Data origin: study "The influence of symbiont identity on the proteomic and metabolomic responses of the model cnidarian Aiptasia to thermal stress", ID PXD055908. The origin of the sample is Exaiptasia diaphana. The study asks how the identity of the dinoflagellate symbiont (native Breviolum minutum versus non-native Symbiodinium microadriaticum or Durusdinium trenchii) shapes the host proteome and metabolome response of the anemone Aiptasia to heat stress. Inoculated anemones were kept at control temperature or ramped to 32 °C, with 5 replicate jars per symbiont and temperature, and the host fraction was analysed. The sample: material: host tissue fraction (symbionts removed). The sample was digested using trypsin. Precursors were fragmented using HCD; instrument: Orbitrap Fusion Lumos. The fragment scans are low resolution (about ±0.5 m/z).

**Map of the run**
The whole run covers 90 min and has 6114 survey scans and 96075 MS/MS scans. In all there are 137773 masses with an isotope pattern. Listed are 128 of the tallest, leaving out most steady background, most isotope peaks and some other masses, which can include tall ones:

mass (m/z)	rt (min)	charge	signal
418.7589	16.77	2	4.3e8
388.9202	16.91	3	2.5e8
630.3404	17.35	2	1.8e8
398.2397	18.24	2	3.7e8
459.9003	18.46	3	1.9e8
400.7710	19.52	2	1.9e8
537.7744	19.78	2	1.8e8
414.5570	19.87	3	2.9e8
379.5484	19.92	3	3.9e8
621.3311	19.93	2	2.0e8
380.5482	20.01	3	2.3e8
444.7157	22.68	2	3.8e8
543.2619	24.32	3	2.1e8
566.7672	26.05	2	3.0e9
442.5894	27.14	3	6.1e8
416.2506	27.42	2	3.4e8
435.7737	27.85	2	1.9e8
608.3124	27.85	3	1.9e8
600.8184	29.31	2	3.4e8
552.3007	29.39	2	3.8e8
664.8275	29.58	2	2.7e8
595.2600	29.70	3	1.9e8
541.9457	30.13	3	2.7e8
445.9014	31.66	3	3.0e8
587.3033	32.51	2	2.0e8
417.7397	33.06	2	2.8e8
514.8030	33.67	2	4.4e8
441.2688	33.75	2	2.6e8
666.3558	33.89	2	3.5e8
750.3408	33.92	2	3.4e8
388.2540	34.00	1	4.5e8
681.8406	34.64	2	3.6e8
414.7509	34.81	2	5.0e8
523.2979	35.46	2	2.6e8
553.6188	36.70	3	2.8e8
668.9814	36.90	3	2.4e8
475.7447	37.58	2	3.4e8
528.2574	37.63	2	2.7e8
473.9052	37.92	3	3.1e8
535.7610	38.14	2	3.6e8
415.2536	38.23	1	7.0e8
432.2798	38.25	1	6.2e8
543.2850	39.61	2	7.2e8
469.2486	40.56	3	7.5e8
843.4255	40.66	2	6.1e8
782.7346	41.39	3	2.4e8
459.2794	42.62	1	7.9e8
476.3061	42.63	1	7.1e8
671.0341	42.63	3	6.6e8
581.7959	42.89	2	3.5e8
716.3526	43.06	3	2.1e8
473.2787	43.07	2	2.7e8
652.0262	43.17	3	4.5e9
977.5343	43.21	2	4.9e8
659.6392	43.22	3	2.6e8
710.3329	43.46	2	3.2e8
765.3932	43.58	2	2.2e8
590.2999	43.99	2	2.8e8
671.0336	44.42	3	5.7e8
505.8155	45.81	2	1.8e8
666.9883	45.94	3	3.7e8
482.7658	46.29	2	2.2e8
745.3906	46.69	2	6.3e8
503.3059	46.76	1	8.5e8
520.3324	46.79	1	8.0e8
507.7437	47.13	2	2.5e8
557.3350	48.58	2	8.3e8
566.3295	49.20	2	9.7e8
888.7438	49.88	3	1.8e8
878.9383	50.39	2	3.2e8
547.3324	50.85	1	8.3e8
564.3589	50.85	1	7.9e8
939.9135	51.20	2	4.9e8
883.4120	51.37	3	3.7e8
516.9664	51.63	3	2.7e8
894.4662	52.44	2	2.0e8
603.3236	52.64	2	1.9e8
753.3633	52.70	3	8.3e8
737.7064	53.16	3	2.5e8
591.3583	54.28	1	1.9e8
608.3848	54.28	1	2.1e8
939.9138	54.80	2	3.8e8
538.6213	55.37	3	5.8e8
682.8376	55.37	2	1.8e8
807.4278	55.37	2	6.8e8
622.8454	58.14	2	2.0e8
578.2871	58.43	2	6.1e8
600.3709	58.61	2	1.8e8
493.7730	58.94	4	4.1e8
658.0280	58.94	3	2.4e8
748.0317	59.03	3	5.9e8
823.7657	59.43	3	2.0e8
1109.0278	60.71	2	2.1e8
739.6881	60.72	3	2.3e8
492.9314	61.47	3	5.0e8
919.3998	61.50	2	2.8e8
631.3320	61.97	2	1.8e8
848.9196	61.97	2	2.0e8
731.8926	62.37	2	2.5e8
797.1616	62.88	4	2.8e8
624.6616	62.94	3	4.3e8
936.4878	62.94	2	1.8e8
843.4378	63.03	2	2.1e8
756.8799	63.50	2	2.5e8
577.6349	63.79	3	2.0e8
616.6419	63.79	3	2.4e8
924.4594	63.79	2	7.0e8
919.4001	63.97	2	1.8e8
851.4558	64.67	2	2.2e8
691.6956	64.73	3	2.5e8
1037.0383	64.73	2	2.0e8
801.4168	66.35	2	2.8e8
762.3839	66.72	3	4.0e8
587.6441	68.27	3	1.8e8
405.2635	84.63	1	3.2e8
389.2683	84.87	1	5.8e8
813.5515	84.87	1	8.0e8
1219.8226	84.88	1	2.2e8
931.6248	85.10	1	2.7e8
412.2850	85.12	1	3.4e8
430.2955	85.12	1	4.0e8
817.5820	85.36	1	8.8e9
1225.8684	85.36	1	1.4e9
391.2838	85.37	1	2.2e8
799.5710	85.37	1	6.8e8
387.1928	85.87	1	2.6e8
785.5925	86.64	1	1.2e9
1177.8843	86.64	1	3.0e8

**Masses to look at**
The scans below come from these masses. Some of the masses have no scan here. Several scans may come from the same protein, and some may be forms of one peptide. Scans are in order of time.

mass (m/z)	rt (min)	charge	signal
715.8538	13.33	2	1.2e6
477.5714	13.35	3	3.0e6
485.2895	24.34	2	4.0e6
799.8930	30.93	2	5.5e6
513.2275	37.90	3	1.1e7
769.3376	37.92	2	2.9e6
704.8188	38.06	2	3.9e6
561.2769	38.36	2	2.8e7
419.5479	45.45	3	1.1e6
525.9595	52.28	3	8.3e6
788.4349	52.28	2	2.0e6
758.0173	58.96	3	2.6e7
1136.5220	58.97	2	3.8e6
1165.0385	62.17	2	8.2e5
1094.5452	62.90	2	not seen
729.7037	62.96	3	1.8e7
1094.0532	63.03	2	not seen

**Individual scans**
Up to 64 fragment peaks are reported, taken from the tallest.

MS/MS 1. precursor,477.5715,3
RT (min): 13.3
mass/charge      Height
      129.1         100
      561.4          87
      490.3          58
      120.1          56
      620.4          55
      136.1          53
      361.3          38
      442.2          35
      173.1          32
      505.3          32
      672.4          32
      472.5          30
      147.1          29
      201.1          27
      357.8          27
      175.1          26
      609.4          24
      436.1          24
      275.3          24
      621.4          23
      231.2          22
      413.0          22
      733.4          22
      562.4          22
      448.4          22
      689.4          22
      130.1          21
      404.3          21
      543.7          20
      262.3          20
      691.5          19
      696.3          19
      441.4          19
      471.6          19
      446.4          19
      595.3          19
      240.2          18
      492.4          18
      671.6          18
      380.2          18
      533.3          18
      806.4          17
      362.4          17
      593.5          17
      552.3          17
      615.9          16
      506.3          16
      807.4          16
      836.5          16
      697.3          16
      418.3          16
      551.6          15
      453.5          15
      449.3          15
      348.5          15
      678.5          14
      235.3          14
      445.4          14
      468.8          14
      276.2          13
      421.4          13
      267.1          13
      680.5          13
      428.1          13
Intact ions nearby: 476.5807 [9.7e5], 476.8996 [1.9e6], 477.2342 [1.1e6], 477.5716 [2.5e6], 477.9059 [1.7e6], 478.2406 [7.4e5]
Peaks accounted for:
m/z 175.1: y1
m/z 262.3: y2
m/z 361.3: y3
m/z 490.3: y4
m/z 561.4: y5
m/z 689.4: y6
m/z 836.5: y7
m/z 615.9: y10++
m/z 680.5: y11++
m/z 201.1: b2
m/z 595.3: b5
m/z 173.1: a2
m/z 120.1: immonium F
m/z 562.4: y5 M+1
Hits: {"AEKHEFQAEVSR": "99%"}
From: Histidine kinase/HSP90-like ATPase domain-containing protein (A0A913XNS9)

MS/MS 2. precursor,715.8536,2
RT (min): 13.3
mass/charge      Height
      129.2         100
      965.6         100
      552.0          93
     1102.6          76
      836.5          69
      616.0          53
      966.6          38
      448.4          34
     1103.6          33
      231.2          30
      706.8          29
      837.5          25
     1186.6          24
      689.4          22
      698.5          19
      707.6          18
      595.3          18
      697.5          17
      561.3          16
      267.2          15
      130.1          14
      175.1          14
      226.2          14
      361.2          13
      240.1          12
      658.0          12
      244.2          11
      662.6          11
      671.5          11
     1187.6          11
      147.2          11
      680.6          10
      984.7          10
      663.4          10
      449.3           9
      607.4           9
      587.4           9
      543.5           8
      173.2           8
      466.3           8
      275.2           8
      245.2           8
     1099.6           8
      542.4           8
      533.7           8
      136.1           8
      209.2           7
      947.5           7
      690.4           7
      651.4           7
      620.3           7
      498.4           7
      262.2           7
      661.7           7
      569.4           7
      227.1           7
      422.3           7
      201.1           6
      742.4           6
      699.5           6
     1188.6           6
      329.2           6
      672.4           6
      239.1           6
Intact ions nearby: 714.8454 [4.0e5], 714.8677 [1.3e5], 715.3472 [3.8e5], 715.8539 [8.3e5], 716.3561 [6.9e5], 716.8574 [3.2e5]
The same neutral mass as scan 1, in a different charge state and at about the same time. Recurring here: scan 1's y1, y2, y3, y5, y6, y7, y10++ and y11++.
Peaks accounted for:
m/z 175.1: y1
m/z 262.2: y2
m/z 361.2: y3
m/z 561.3: y5
m/z 689.4: y6
m/z 836.5: y7
m/z 965.6: y8
m/z 1102.6: y9
m/z 552.0: y9++
m/z 616.0: y10++
m/z 680.6: y11++
m/z 201.1: b2
m/z 329.2: b3
m/z 466.3: b4
m/z 595.3: b5
m/z 742.4: b6
m/z 244.2: y2-H2O
m/z 947.5: y8-H2O
m/z 448.4: b4-H2O
m/z 173.2: a2
m/z 671.5: y11-H2O++ or y6-H2O
m/z 706.8: parent-H2O++
m/z 449.3: b4-H2O M+1
m/z 690.4: y6 M+1
m/z 837.5: y7 M+1
m/z 966.6: y8 M+1
m/z 1103.6: y9 M+1
Hits: {"AEKHEFQAEVSR": "99%"}
From: Histidine kinase/HSP90-like ATPase domain-containing protein (A0A913XNS9)

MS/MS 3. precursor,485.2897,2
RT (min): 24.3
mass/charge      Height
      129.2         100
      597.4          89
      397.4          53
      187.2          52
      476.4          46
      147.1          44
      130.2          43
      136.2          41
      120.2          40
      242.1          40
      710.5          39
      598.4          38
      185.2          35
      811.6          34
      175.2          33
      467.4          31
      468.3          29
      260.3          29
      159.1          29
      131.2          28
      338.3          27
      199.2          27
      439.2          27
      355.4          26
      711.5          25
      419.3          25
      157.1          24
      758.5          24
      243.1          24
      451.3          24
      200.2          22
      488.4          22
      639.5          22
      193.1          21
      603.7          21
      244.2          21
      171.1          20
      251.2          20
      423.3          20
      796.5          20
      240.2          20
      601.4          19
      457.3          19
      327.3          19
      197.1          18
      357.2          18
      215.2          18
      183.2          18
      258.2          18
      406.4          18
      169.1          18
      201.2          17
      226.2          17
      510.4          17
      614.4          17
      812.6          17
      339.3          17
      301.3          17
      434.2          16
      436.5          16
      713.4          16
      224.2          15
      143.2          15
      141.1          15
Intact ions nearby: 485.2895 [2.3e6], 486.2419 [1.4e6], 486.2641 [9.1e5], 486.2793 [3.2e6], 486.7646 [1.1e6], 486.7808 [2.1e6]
Peaks accounted for:
m/z 147.1: y1
m/z 397.4: y3
m/z 510.4: y4
m/z 597.4: y5
m/z 710.5: y6
m/z 811.6: y7
m/z 406.4: y7++
m/z 159.1: b2
m/z 129.2: y1-H2O
m/z 141.1: b2-H2O
m/z 242.1: b3-H2O or y2-H2O
m/z 260.3: y2 or b3
m/z 476.4: parent-H2O++
m/z 598.4: y5 M+1
m/z 812.6: y7 M+1
Hits: {"GTTISLHLK": "95%"}
From: Histidine kinase/HSP90-like ATPase domain-containing protein (A0A913XNS9)

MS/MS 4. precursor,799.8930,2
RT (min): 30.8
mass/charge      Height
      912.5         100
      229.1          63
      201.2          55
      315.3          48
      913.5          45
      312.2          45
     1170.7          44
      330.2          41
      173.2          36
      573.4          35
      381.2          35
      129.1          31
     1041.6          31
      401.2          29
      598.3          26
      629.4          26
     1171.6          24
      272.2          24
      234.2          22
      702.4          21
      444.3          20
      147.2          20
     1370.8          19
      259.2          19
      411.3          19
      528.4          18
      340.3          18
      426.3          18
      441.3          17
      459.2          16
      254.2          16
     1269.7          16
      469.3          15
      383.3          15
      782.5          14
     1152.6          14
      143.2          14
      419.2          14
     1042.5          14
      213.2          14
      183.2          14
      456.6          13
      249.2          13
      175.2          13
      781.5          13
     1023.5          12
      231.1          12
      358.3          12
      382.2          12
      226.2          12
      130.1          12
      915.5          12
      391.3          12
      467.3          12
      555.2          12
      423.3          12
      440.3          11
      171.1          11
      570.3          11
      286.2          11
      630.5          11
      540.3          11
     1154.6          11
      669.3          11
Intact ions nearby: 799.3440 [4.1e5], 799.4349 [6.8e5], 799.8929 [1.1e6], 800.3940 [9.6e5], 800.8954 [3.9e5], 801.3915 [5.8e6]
Peaks accounted for:
m/z 147.2: y1
m/z 315.3: y3
m/z 444.3: y4
m/z 573.4: y5
m/z 702.4: y6
m/z 912.5: y8
m/z 1041.6: y9
m/z 1170.7: y10
m/z 1269.7: y11
m/z 1370.8: y12
m/z 229.1: b2
m/z 330.2: b3
m/z 129.1: y1-H2O
m/z 426.3: y4-H2O
m/z 1023.5: y9-H2O
m/z 1152.6: y10-H2O
m/z 312.2: b3-H2O
m/z 411.3: b4-H2O
m/z 540.3: b5-H2O
m/z 669.3: b6-H2O
m/z 201.2: a2
m/z 401.2: a4
m/z 913.5: y8 M+1
m/z 1042.5: y9 M+1
m/z 1171.6: y10 M+1
Hits: {"VETVEEPIEEEPAK": "99%"}
From: Histidine kinase/HSP90-like ATPase domain-containing protein (A0A913XNS9)

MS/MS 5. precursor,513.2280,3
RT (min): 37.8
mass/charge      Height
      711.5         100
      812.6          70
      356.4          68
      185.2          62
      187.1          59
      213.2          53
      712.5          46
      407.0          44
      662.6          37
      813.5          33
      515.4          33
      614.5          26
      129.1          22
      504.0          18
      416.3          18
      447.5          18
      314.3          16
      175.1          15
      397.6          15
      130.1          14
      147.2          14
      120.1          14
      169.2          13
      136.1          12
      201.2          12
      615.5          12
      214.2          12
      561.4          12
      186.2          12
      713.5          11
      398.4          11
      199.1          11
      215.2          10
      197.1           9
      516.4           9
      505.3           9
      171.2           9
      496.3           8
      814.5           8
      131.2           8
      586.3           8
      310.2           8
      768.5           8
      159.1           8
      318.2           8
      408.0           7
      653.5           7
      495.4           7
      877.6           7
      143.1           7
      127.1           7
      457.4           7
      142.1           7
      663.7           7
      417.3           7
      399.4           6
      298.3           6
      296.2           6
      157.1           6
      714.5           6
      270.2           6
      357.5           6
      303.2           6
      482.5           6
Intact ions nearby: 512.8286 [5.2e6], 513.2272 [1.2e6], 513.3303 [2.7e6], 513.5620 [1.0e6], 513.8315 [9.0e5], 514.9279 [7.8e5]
Peaks accounted for:
m/z 147.2: y1
m/z 310.2: y2
m/z 457.4: y3
m/z 586.3: y4
m/z 877.6: y6
m/z 504.0: y7++
m/z 561.4: y8++
m/z 662.6: y10++
m/z 129.1: y1-H2O
m/z 197.1: b2-H2O
m/z 187.1: a2
m/z 120.1: immonium F
m/z 136.1: immonium Y
Hits: {"DVSDDEYKEFYK": "99%"}
From: Histidine kinase/HSP90-like ATPase domain-containing protein (A0A913XNS9)

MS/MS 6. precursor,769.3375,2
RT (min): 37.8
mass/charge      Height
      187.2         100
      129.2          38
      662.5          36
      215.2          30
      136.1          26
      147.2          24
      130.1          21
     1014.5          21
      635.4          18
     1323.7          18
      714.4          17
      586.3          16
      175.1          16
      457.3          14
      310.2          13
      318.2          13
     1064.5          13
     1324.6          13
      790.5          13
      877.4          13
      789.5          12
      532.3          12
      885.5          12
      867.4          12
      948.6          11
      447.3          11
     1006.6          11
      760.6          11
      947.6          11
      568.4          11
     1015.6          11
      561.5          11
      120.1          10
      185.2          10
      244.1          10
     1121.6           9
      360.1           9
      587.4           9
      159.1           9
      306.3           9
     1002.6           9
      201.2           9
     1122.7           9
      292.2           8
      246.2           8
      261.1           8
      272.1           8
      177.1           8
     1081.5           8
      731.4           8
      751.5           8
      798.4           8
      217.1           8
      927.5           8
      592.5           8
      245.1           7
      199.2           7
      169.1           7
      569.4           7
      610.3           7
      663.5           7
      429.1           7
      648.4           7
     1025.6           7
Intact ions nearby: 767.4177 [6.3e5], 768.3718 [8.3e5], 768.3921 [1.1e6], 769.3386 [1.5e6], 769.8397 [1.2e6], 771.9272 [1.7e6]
The same neutral mass as scan 5, in a different charge state and at about the same time. The peaks in common include that scan's y1, y2, y3, y4, y6, y8++ and y10++.
Peaks accounted for:
m/z 147.2: y1
m/z 310.2: y2
m/z 457.3: y3
m/z 586.3: y4
m/z 714.4: y5
m/z 877.4: y6
m/z 1006.6: y7
m/z 1121.6: y8
m/z 561.5: y8++
m/z 1323.7: y10
m/z 662.5: y10++
m/z 215.2: b2
m/z 532.3: b5
m/z 1081.5: b9
m/z 129.2: y1-H2O
m/z 292.2: y2-H2O
m/z 568.4: y4-H2O
m/z 1064.5: b9-NH3
m/z 187.2: a2
m/z 760.6: parent-H2O++
m/z 120.1: immonium F
m/z 136.1: immonium Y
m/z 1324.6: y10 M+1
Hits: {"DVSDDEYKEFYK": "99%"}
From: Histidine kinase/HSP90-like ATPase domain-containing protein (A0A913XNS9)

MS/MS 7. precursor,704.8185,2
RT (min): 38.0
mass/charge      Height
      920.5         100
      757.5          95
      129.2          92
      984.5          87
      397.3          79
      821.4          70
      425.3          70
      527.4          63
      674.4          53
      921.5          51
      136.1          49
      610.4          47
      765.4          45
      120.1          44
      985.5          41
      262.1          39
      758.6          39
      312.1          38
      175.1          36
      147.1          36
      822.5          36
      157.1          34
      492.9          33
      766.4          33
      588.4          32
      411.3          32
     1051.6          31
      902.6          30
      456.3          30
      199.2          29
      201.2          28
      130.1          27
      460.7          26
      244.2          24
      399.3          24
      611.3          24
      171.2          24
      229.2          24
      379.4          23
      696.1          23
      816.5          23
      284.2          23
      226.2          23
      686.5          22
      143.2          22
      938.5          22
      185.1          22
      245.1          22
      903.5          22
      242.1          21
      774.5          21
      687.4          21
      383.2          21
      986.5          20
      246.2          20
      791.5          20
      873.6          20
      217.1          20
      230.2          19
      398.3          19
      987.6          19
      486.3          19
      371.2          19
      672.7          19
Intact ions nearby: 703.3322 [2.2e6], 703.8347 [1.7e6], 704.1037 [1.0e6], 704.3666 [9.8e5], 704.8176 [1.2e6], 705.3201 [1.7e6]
Peaks accounted for:
m/z 175.1: y1
m/z 262.1: y2
m/z 399.3: y3
m/z 456.3: y4
m/z 527.4: y5
m/z 674.4: y6
m/z 821.4: y7
m/z 411.3: y7++
m/z 984.5: y8
m/z 492.9: y8++
m/z 312.1: b3
m/z 425.3: b4
m/z 588.4: b5
m/z 157.1: y1-H2O
m/z 244.2: y2-H2O
m/z 284.2: a3
m/z 397.3: a4
m/z 696.1: parent-H2O++
m/z 120.1: immonium F
m/z 136.1: immonium Y
m/z 822.5: y7 M+1
m/z 985.5: y8 M+1
Hits: {"(pyro)-QEAIYFM(ox)AGHSR": "99%"}
From: Histidine kinase/HSP90-like ATPase domain-containing protein (A0A913XNS9)

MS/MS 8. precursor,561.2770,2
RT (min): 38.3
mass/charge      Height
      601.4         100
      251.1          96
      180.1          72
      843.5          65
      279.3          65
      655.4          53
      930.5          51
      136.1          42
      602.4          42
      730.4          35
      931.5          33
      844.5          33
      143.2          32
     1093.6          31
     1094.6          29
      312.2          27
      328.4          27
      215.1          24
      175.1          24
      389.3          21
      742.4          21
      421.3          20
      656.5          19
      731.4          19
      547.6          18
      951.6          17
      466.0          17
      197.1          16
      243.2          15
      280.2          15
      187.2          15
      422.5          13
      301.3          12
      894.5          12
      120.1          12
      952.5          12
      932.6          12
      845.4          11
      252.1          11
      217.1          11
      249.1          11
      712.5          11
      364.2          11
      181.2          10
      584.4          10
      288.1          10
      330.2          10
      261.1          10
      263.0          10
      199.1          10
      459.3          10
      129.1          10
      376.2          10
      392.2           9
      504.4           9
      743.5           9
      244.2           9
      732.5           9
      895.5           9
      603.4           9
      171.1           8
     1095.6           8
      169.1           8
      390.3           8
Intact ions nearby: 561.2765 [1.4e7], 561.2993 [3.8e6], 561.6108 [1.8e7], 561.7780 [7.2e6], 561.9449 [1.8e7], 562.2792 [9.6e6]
Peaks accounted for:
m/z 175.1: y1
m/z 389.3: y3
m/z 504.4: y4
m/z 601.4: y5
m/z 301.3: y5++
m/z 730.4: y6
m/z 843.5: y7
m/z 279.3: b2
m/z 392.2: b3
m/z 261.1: b2-H2O
m/z 251.1: a2
m/z 364.2: a3
m/z 136.1: immonium Y
m/z 602.4: y5 M+1
m/z 731.4: y6 M+1
m/z 844.5: y7 M+1
Hits: {"DYLEPDTIR": "99%"}
From: Histidine kinase/HSP90-like ATPase domain-containing protein (A0A913XNS9)

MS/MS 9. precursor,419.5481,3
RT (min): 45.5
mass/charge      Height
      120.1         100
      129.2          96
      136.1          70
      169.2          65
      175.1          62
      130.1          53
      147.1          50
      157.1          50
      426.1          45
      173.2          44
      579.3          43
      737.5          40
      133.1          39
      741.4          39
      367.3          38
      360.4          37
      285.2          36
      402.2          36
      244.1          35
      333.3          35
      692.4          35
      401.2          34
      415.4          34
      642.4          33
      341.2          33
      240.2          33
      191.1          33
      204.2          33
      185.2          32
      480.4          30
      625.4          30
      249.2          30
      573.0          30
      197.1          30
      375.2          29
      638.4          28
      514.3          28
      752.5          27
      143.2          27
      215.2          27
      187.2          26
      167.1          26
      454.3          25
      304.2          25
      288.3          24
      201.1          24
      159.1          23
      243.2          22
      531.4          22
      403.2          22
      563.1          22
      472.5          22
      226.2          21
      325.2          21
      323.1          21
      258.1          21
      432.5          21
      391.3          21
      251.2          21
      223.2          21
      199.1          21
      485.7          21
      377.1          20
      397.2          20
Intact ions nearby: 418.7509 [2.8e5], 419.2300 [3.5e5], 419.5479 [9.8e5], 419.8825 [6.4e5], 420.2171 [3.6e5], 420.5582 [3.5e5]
Peaks accounted for:
m/z 147.1: y1
m/z 333.3: y2
m/z 167.1: y2++
m/z 480.4: y3
m/z 737.5: y5
m/z 426.1: y6++
m/z 244.1: b2
m/z 325.2: b5++
m/z 129.2: y1-H2O
m/z 226.2: b2-H2O
m/z 120.1: immonium F
m/z 136.1: immonium Y
m/z 159.1: immonium W
Hits: {"DQYIEKFWK": "90%"}
From: Histidine kinase/HSP90-like ATPase domain-containing protein (A0A913XNS9)

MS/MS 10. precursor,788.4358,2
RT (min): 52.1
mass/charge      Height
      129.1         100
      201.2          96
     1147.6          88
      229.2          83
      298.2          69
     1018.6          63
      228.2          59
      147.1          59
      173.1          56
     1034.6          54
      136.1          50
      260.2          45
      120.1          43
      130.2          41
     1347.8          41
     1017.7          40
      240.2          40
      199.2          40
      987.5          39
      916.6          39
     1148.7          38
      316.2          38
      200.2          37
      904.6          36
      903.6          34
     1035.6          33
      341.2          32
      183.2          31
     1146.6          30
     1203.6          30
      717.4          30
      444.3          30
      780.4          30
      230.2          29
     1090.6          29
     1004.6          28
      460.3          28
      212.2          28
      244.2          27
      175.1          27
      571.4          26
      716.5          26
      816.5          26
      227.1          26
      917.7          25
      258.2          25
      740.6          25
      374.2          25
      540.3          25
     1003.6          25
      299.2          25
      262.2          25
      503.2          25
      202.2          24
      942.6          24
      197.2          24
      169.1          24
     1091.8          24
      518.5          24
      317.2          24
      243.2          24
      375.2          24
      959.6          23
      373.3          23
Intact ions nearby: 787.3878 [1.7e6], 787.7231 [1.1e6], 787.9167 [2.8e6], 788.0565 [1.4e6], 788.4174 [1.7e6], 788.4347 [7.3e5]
Peaks accounted for:
m/z 147.1: y1
m/z 260.2: y2
m/z 373.3: y3
m/z 444.3: y4
m/z 916.6: y8
m/z 1090.6: y10
m/z 258.2: b2
m/z 904.6: b8
m/z 1203.6: b11
m/z 129.1: y1-H2O
m/z 243.2: y2-NH3
m/z 240.2: b2-H2O
m/z 1003.6: y9 or b9
m/z 120.1: immonium F
m/z 917.7: y8 M+1
m/z 1091.8: y10 M+1
Hits: {"KEVESSPFVEALLK": "99%"}
From: Histidine kinase/HSP90-like ATPase domain-containing protein (A0A913XNS9)

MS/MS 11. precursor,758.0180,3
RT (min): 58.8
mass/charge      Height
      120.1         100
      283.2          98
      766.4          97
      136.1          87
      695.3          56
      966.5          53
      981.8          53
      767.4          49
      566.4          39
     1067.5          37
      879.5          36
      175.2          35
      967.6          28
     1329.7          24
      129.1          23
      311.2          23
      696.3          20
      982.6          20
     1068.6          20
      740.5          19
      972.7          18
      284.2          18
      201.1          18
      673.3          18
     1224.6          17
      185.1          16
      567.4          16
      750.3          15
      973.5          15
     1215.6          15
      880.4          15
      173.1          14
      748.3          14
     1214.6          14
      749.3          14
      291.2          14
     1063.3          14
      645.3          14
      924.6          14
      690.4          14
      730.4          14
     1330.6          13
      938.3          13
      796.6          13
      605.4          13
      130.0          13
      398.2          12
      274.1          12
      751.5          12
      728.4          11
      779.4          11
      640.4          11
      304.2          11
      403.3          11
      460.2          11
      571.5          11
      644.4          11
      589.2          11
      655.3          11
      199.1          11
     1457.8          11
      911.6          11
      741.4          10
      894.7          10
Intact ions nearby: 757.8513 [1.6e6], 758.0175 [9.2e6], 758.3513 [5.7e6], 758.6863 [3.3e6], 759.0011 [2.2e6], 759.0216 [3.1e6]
Peaks accounted for:
m/z 175.2: y1
m/z 304.2: y2
m/z 403.3: y3
m/z 566.4: y4
m/z 695.3: y5
m/z 766.4: y6
m/z 879.5: y7
m/z 966.5: y8
m/z 1067.5: y9
m/z 1214.6: y10
m/z 1329.7: y11
m/z 1457.8: y12
m/z 894.7: y15++
m/z 938.3: y16++
m/z 981.8: y17++
m/z 1063.3: y18++
m/z 311.2: b2
m/z 398.2: b3
m/z 748.3: y6-H2O
m/z 972.7: y17-H2O++
m/z 283.2: a2
m/z 120.1: immonium F
m/z 136.1: immonium Y
m/z 567.4: y4 M+1
m/z 696.3: y5 M+1
m/z 767.4: y6 M+1
m/z 880.4: y7 M+1
m/z 967.6: y8 M+1
m/z 1068.6: y9 M+1
m/z 1330.6: y11 M+1
Hits: {"FYSSNSEKDFTSLAEYVER": "99%"}
From: Histidine kinase/HSP90-like ATPase domain-containing protein (A0A913XNS9)

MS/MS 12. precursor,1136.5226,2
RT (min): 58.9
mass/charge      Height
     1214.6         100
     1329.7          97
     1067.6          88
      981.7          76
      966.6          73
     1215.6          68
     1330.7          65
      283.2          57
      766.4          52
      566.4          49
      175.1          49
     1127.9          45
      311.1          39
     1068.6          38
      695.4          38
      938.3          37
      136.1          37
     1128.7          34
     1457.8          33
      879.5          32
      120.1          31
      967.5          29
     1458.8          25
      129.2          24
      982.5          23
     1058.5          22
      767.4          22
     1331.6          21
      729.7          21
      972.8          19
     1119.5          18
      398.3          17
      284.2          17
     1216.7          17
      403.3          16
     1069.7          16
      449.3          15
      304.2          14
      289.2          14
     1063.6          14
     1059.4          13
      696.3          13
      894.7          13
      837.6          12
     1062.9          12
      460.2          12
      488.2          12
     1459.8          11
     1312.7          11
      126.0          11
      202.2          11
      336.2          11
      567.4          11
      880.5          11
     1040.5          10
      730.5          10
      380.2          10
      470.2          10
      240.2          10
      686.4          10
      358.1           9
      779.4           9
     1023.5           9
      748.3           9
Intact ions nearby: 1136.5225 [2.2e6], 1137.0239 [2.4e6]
The same neutral mass as scan 11, in a different charge state and at about the same time. Shared peaks include scan 11's y8, y9, y10, y11, y12, y15++, y16++ and y17++.
Peaks accounted for:
m/z 175.1: y1
m/z 304.2: y2
m/z 403.3: y3
m/z 566.4: y4
m/z 695.4: y5
m/z 766.4: y6
m/z 879.5: y7
m/z 966.6: y8
m/z 1067.6: y9
m/z 1214.6: y10
m/z 1329.7: y11
m/z 1457.8: y12
m/z 729.7: y12++
m/z 837.6: y14++
m/z 894.7: y15++
m/z 938.3: y16++
m/z 981.7: y17++
m/z 311.1: b2
m/z 398.3: b3
m/z 686.4: b6
m/z 1058.5: b9
m/z 748.3: y6-H2O
m/z 1312.7: y11-NH3
m/z 380.2: b3-H2O
m/z 1040.5: b9-H2O
m/z 283.2: a2
m/z 1127.9: parent-H2O++
m/z 136.1: immonium Y
m/z 567.4: y4 M+1
m/z 696.3: y5 M+1
m/z 767.4: y6 M+1
m/z 880.5: y7 M+1
m/z 967.5: y8 M+1
m/z 1059.4: b9 M+1
m/z 1068.6: y9 M+1
m/z 1215.6: y10 M+1
m/z 1330.7: y11 M+1
m/z 1458.8: y12 M+1
Hits: {"FYSSNSEKDFTSLAEYVER": "99%"}
From: Histidine kinase/HSP90-like ATPase domain-containing protein (A0A913XNS9)

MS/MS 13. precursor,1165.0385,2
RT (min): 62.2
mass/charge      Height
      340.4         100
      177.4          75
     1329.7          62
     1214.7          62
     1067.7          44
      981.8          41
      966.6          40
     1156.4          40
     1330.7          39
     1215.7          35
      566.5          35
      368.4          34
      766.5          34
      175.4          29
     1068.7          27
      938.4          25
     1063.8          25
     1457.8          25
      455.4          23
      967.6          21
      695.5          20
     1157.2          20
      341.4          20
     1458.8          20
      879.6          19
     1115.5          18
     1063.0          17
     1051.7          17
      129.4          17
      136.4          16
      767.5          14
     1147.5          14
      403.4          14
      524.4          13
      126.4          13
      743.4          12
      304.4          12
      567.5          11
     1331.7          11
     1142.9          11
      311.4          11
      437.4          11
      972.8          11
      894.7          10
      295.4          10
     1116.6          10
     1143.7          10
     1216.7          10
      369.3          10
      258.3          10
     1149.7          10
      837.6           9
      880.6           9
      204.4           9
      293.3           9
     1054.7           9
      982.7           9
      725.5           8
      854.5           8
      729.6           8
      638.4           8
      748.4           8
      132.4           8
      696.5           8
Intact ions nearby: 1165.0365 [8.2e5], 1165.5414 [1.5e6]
Relative to scan 11, the neutral mass is about 57.03 Da heavier. Recurring here: scan 11's y7, y8, y9, y10, y11, y12, y15++ and y17++. Shifted by that mass: that scan's b2 to 368.4, b3 to 455.4.
Peaks accounted for:
m/z 304.4: y2
m/z 403.4: y3
m/z 566.5: y4
m/z 695.5: y5
m/z 766.5: y6
m/z 879.6: y7
m/z 966.6: y8
m/z 1067.7: y9
m/z 1214.7: y10
m/z 1329.7: y11
m/z 1457.8: y12
m/z 729.6: y12++
m/z 837.6: y14++
m/z 894.7: y15++
m/z 981.8: y17++
m/z 368.4: b2
m/z 455.4: b3
m/z 743.4: b6
m/z 1115.5: b9
m/z 748.4: y6-H2O
m/z 437.4: b3-H2O
m/z 524.4: b4-H2O
m/z 638.4: b5-H2O
m/z 725.5: b6-H2O
m/z 854.5: b7-H2O
m/z 177.4: a1
m/z 340.4: a2
m/z 1156.4: parent-H2O++
m/z 369.3: b2 M+1
m/z 567.5: y4 M+1
m/z 696.5: y5 M+1
m/z 767.5: y6 M+1
m/z 880.6: y7 M+1
m/z 967.6: y8 M+1
m/z 1068.7: y9 M+1
m/z 1116.6: b9 M+1
m/z 1215.7: y10 M+1
m/z 1330.7: y11 M+1
m/z 1458.8: y12 M+1
Hits: {"(cam)-FYSSNSEKDFTSLAEYVER": "85%", "anything else": "15%"}
From: Histidine kinase/HSP90-like ATPase domain-containing protein (A0A913XNS9)

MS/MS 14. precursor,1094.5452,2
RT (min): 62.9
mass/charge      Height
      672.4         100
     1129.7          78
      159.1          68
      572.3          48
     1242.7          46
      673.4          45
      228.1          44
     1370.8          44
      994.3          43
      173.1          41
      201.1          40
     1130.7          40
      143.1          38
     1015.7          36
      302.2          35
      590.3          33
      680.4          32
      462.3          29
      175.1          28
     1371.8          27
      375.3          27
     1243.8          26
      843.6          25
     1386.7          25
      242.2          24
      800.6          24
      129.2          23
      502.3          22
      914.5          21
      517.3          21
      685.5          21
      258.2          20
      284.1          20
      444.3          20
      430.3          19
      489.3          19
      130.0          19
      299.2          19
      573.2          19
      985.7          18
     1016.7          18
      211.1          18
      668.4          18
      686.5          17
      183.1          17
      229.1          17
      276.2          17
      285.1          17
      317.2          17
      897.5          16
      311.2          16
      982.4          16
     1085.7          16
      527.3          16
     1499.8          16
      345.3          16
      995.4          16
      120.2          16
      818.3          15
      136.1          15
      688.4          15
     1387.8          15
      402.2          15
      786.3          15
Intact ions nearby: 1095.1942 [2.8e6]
Peaks accounted for:
m/z 175.1: y1
m/z 276.2: y2
m/z 462.3: y3
m/z 672.4: y5
m/z 800.6: y6
m/z 914.5: y7
m/z 1015.7: y8
m/z 1129.7: y9
m/z 1242.7: y10
m/z 1371.8: y11
m/z 201.1: b2
m/z 502.3: b4
m/z 688.4: b5
m/z 258.2: y2-H2O
m/z 444.3: y3-H2O
m/z 897.5: y7-NH3
m/z 985.7: y15-H2O++
m/z 183.1: b2-H2O
m/z 1499.8: b12-NH3
m/z 173.1: a2
m/z 1085.7: parent-H2O++
m/z 159.1: immonium W
m/z 673.4: y5 M+1
m/z 1016.7: y8 M+1
m/z 1130.7: y9 M+1
m/z 1243.8: y10 M+1
Hits: {"TVWDWEQ(deam)LNTNKPIWTR": "35%", "TVWDWEQLN(deam)TNKPIWTR": "30%", "TVWDWEQLNTNKPIWTR via the M+1 peak": "5%", "anything else": "30%"}
From: Histidine kinase/HSP90-like ATPase domain-containing protein (A0A913XNS9), if the peptide is right

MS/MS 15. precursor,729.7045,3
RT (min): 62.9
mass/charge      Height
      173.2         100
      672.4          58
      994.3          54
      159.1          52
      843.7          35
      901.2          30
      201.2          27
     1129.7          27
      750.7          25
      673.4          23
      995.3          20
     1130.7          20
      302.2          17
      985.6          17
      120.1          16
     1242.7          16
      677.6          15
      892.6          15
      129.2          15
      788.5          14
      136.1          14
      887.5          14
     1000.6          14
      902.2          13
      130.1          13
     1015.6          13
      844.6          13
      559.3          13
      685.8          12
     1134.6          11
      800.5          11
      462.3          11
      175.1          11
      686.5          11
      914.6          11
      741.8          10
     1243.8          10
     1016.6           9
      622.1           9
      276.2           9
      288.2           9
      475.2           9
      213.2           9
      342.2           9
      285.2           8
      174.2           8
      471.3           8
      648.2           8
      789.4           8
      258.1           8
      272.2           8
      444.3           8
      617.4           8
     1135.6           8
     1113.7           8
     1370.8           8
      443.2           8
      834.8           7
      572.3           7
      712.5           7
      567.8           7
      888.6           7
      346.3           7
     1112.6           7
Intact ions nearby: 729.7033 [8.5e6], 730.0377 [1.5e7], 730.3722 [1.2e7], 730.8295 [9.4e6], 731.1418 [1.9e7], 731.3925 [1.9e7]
Peaks accounted for:
m/z 175.1: y1
m/z 276.2: y2
m/z 462.3: y3
m/z 288.2: y4++
m/z 672.4: y5
m/z 800.5: y6
m/z 914.6: y7
m/z 1015.6: y8
m/z 1129.7: y9
m/z 1242.7: y10
m/z 622.1: y10++
m/z 1370.8: y11
m/z 750.7: y12++
m/z 843.7: y13++
m/z 901.2: y14++
m/z 994.3: y15++
m/z 201.2: b2
m/z 258.1: y2-H2O
m/z 444.3: y3-H2O
m/z 1112.6: y9-NH3
m/z 173.2: a2
m/z 159.1: immonium W
m/z 673.4: y5 M+1
m/z 1016.6: y8 M+1
m/z 1130.7: y9 M+1
m/z 1243.8: y10 M+1
Hits: {"TVWDWEQLNTNKPIWTR": "99%"}
From: Histidine kinase/HSP90-like ATPase domain-containing protein (A0A913XNS9)

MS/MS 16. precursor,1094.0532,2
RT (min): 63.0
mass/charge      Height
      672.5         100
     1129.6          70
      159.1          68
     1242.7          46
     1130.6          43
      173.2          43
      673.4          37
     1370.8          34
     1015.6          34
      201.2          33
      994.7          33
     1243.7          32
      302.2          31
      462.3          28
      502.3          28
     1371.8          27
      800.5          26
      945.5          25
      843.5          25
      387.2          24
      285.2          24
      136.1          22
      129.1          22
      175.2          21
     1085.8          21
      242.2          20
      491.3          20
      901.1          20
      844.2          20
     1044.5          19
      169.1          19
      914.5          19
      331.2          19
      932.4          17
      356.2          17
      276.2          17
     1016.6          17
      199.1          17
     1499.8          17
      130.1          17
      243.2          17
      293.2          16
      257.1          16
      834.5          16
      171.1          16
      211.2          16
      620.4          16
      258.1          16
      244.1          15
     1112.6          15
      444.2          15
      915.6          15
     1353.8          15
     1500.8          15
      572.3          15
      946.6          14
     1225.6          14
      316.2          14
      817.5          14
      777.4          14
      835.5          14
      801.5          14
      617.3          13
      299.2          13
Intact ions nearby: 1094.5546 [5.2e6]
Same neutral mass as scan 15, in a different charge state and at about the same time. Shared peaks include that scan's y6, y7, y8, y9, y10, y11, y13++ and y14++.
Peaks accounted for:
m/z 175.2: y1
m/z 276.2: y2
m/z 462.3: y3
m/z 672.5: y5
m/z 800.5: y6
m/z 914.5: y7
m/z 1015.6: y8
m/z 1129.6: y9
m/z 1242.7: y10
m/z 1370.8: y11
m/z 1499.8: y12
m/z 843.5: y13++
m/z 901.1: y14++
m/z 201.2: b2
m/z 387.2: b3
m/z 502.3: b4
m/z 817.5: b6
m/z 945.5: b7
m/z 444.2: y3-H2O
m/z 1112.6: y9-NH3
m/z 1353.8: y11-NH3
m/z 173.2: a2
m/z 159.1: immonium W
m/z 673.4: y5 M+1
m/z 801.5: y6 M+1
m/z 946.6: b7 M+1
m/z 1016.6: y8 M+1
m/z 1130.6: y9 M+1
m/z 1243.7: y10 M+1
m/z 1371.8: y11 M+1
m/z 1500.8: y12 M+1
Hits: {"TVWDWEQLNTNKPIWTR": "99%"}
From: Histidine kinase/HSP90-like ATPase domain-containing protein (A0A913XNS9)

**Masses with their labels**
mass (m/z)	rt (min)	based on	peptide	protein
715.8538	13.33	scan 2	AEKHEFQAEVSR	Histidine kinase/HSP90-like ATPase domain-containing protein (A0A913XNS9)
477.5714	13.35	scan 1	AEKHEFQAEVSR	Histidine kinase/HSP90-like ATPase domain-containing protein (A0A913XNS9)
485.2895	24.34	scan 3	GTTISLHLK	Histidine kinase/HSP90-like ATPase domain-containing protein (A0A913XNS9)
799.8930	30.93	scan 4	VETVEEPIEEEPAK	Histidine kinase/HSP90-like ATPase domain-containing protein (A0A913XNS9)
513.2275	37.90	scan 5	DVSDDEYKEFYK	Histidine kinase/HSP90-like ATPase domain-containing protein (A0A913XNS9)
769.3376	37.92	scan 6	DVSDDEYKEFYK	Histidine kinase/HSP90-like ATPase domain-containing protein (A0A913XNS9)
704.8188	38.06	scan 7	(pyro)-QEAIYFM(ox)AGHSR	Histidine kinase/HSP90-like ATPase domain-containing protein (A0A913XNS9)
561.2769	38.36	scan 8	DYLEPDTIR	Histidine kinase/HSP90-like ATPase domain-containing protein (A0A913XNS9)
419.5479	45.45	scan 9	DQYIEKFWK	Histidine kinase/HSP90-like ATPase domain-containing protein (A0A913XNS9)
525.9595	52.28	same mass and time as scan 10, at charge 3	KEVESSPFVEALLK	Histidine kinase/HSP90-like ATPase domain-containing protein (A0A913XNS9)
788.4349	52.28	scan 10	KEVESSPFVEALLK	Histidine kinase/HSP90-like ATPase domain-containing protein (A0A913XNS9)
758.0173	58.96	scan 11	FYSSNSEKDFTSLAEYVER	Histidine kinase/HSP90-like ATPase domain-containing protein (A0A913XNS9)
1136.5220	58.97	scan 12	FYSSNSEKDFTSLAEYVER	Histidine kinase/HSP90-like ATPase domain-containing protein (A0A913XNS9)
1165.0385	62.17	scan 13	(cam)-FYSSNSEKDFTSLAEYVER	Histidine kinase/HSP90-like ATPase domain-containing protein (A0A913XNS9)
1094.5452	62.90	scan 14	TVWDWEQ(deam)LNTNKPIWTR (only a guess)	Histidine kinase/HSP90-like ATPase domain-containing protein (A0A913XNS9), if the peptide is right
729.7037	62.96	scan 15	TVWDWEQLNTNKPIWTR	Histidine kinase/HSP90-like ATPase domain-containing protein (A0A913XNS9)
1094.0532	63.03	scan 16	TVWDWEQLNTNKPIWTR	Histidine kinase/HSP90-like ATPase domain-containing protein (A0A913XNS9)

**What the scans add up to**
- Scans 1, 2, 3, 4, 5, 6, 7, 8, 9, 10, 11, 12, 13, 15 and 16: 10 peptides of Histidine kinase/HSP90-like ATPase domain-containing protein (A0A913XNS9). These scans cover residues 81-92, 251-259, 264-272, 293-306, 374-390, 394-405, 522-530, 556-574 and 579-604 of its 872 residues. Scan 14 may belong here too.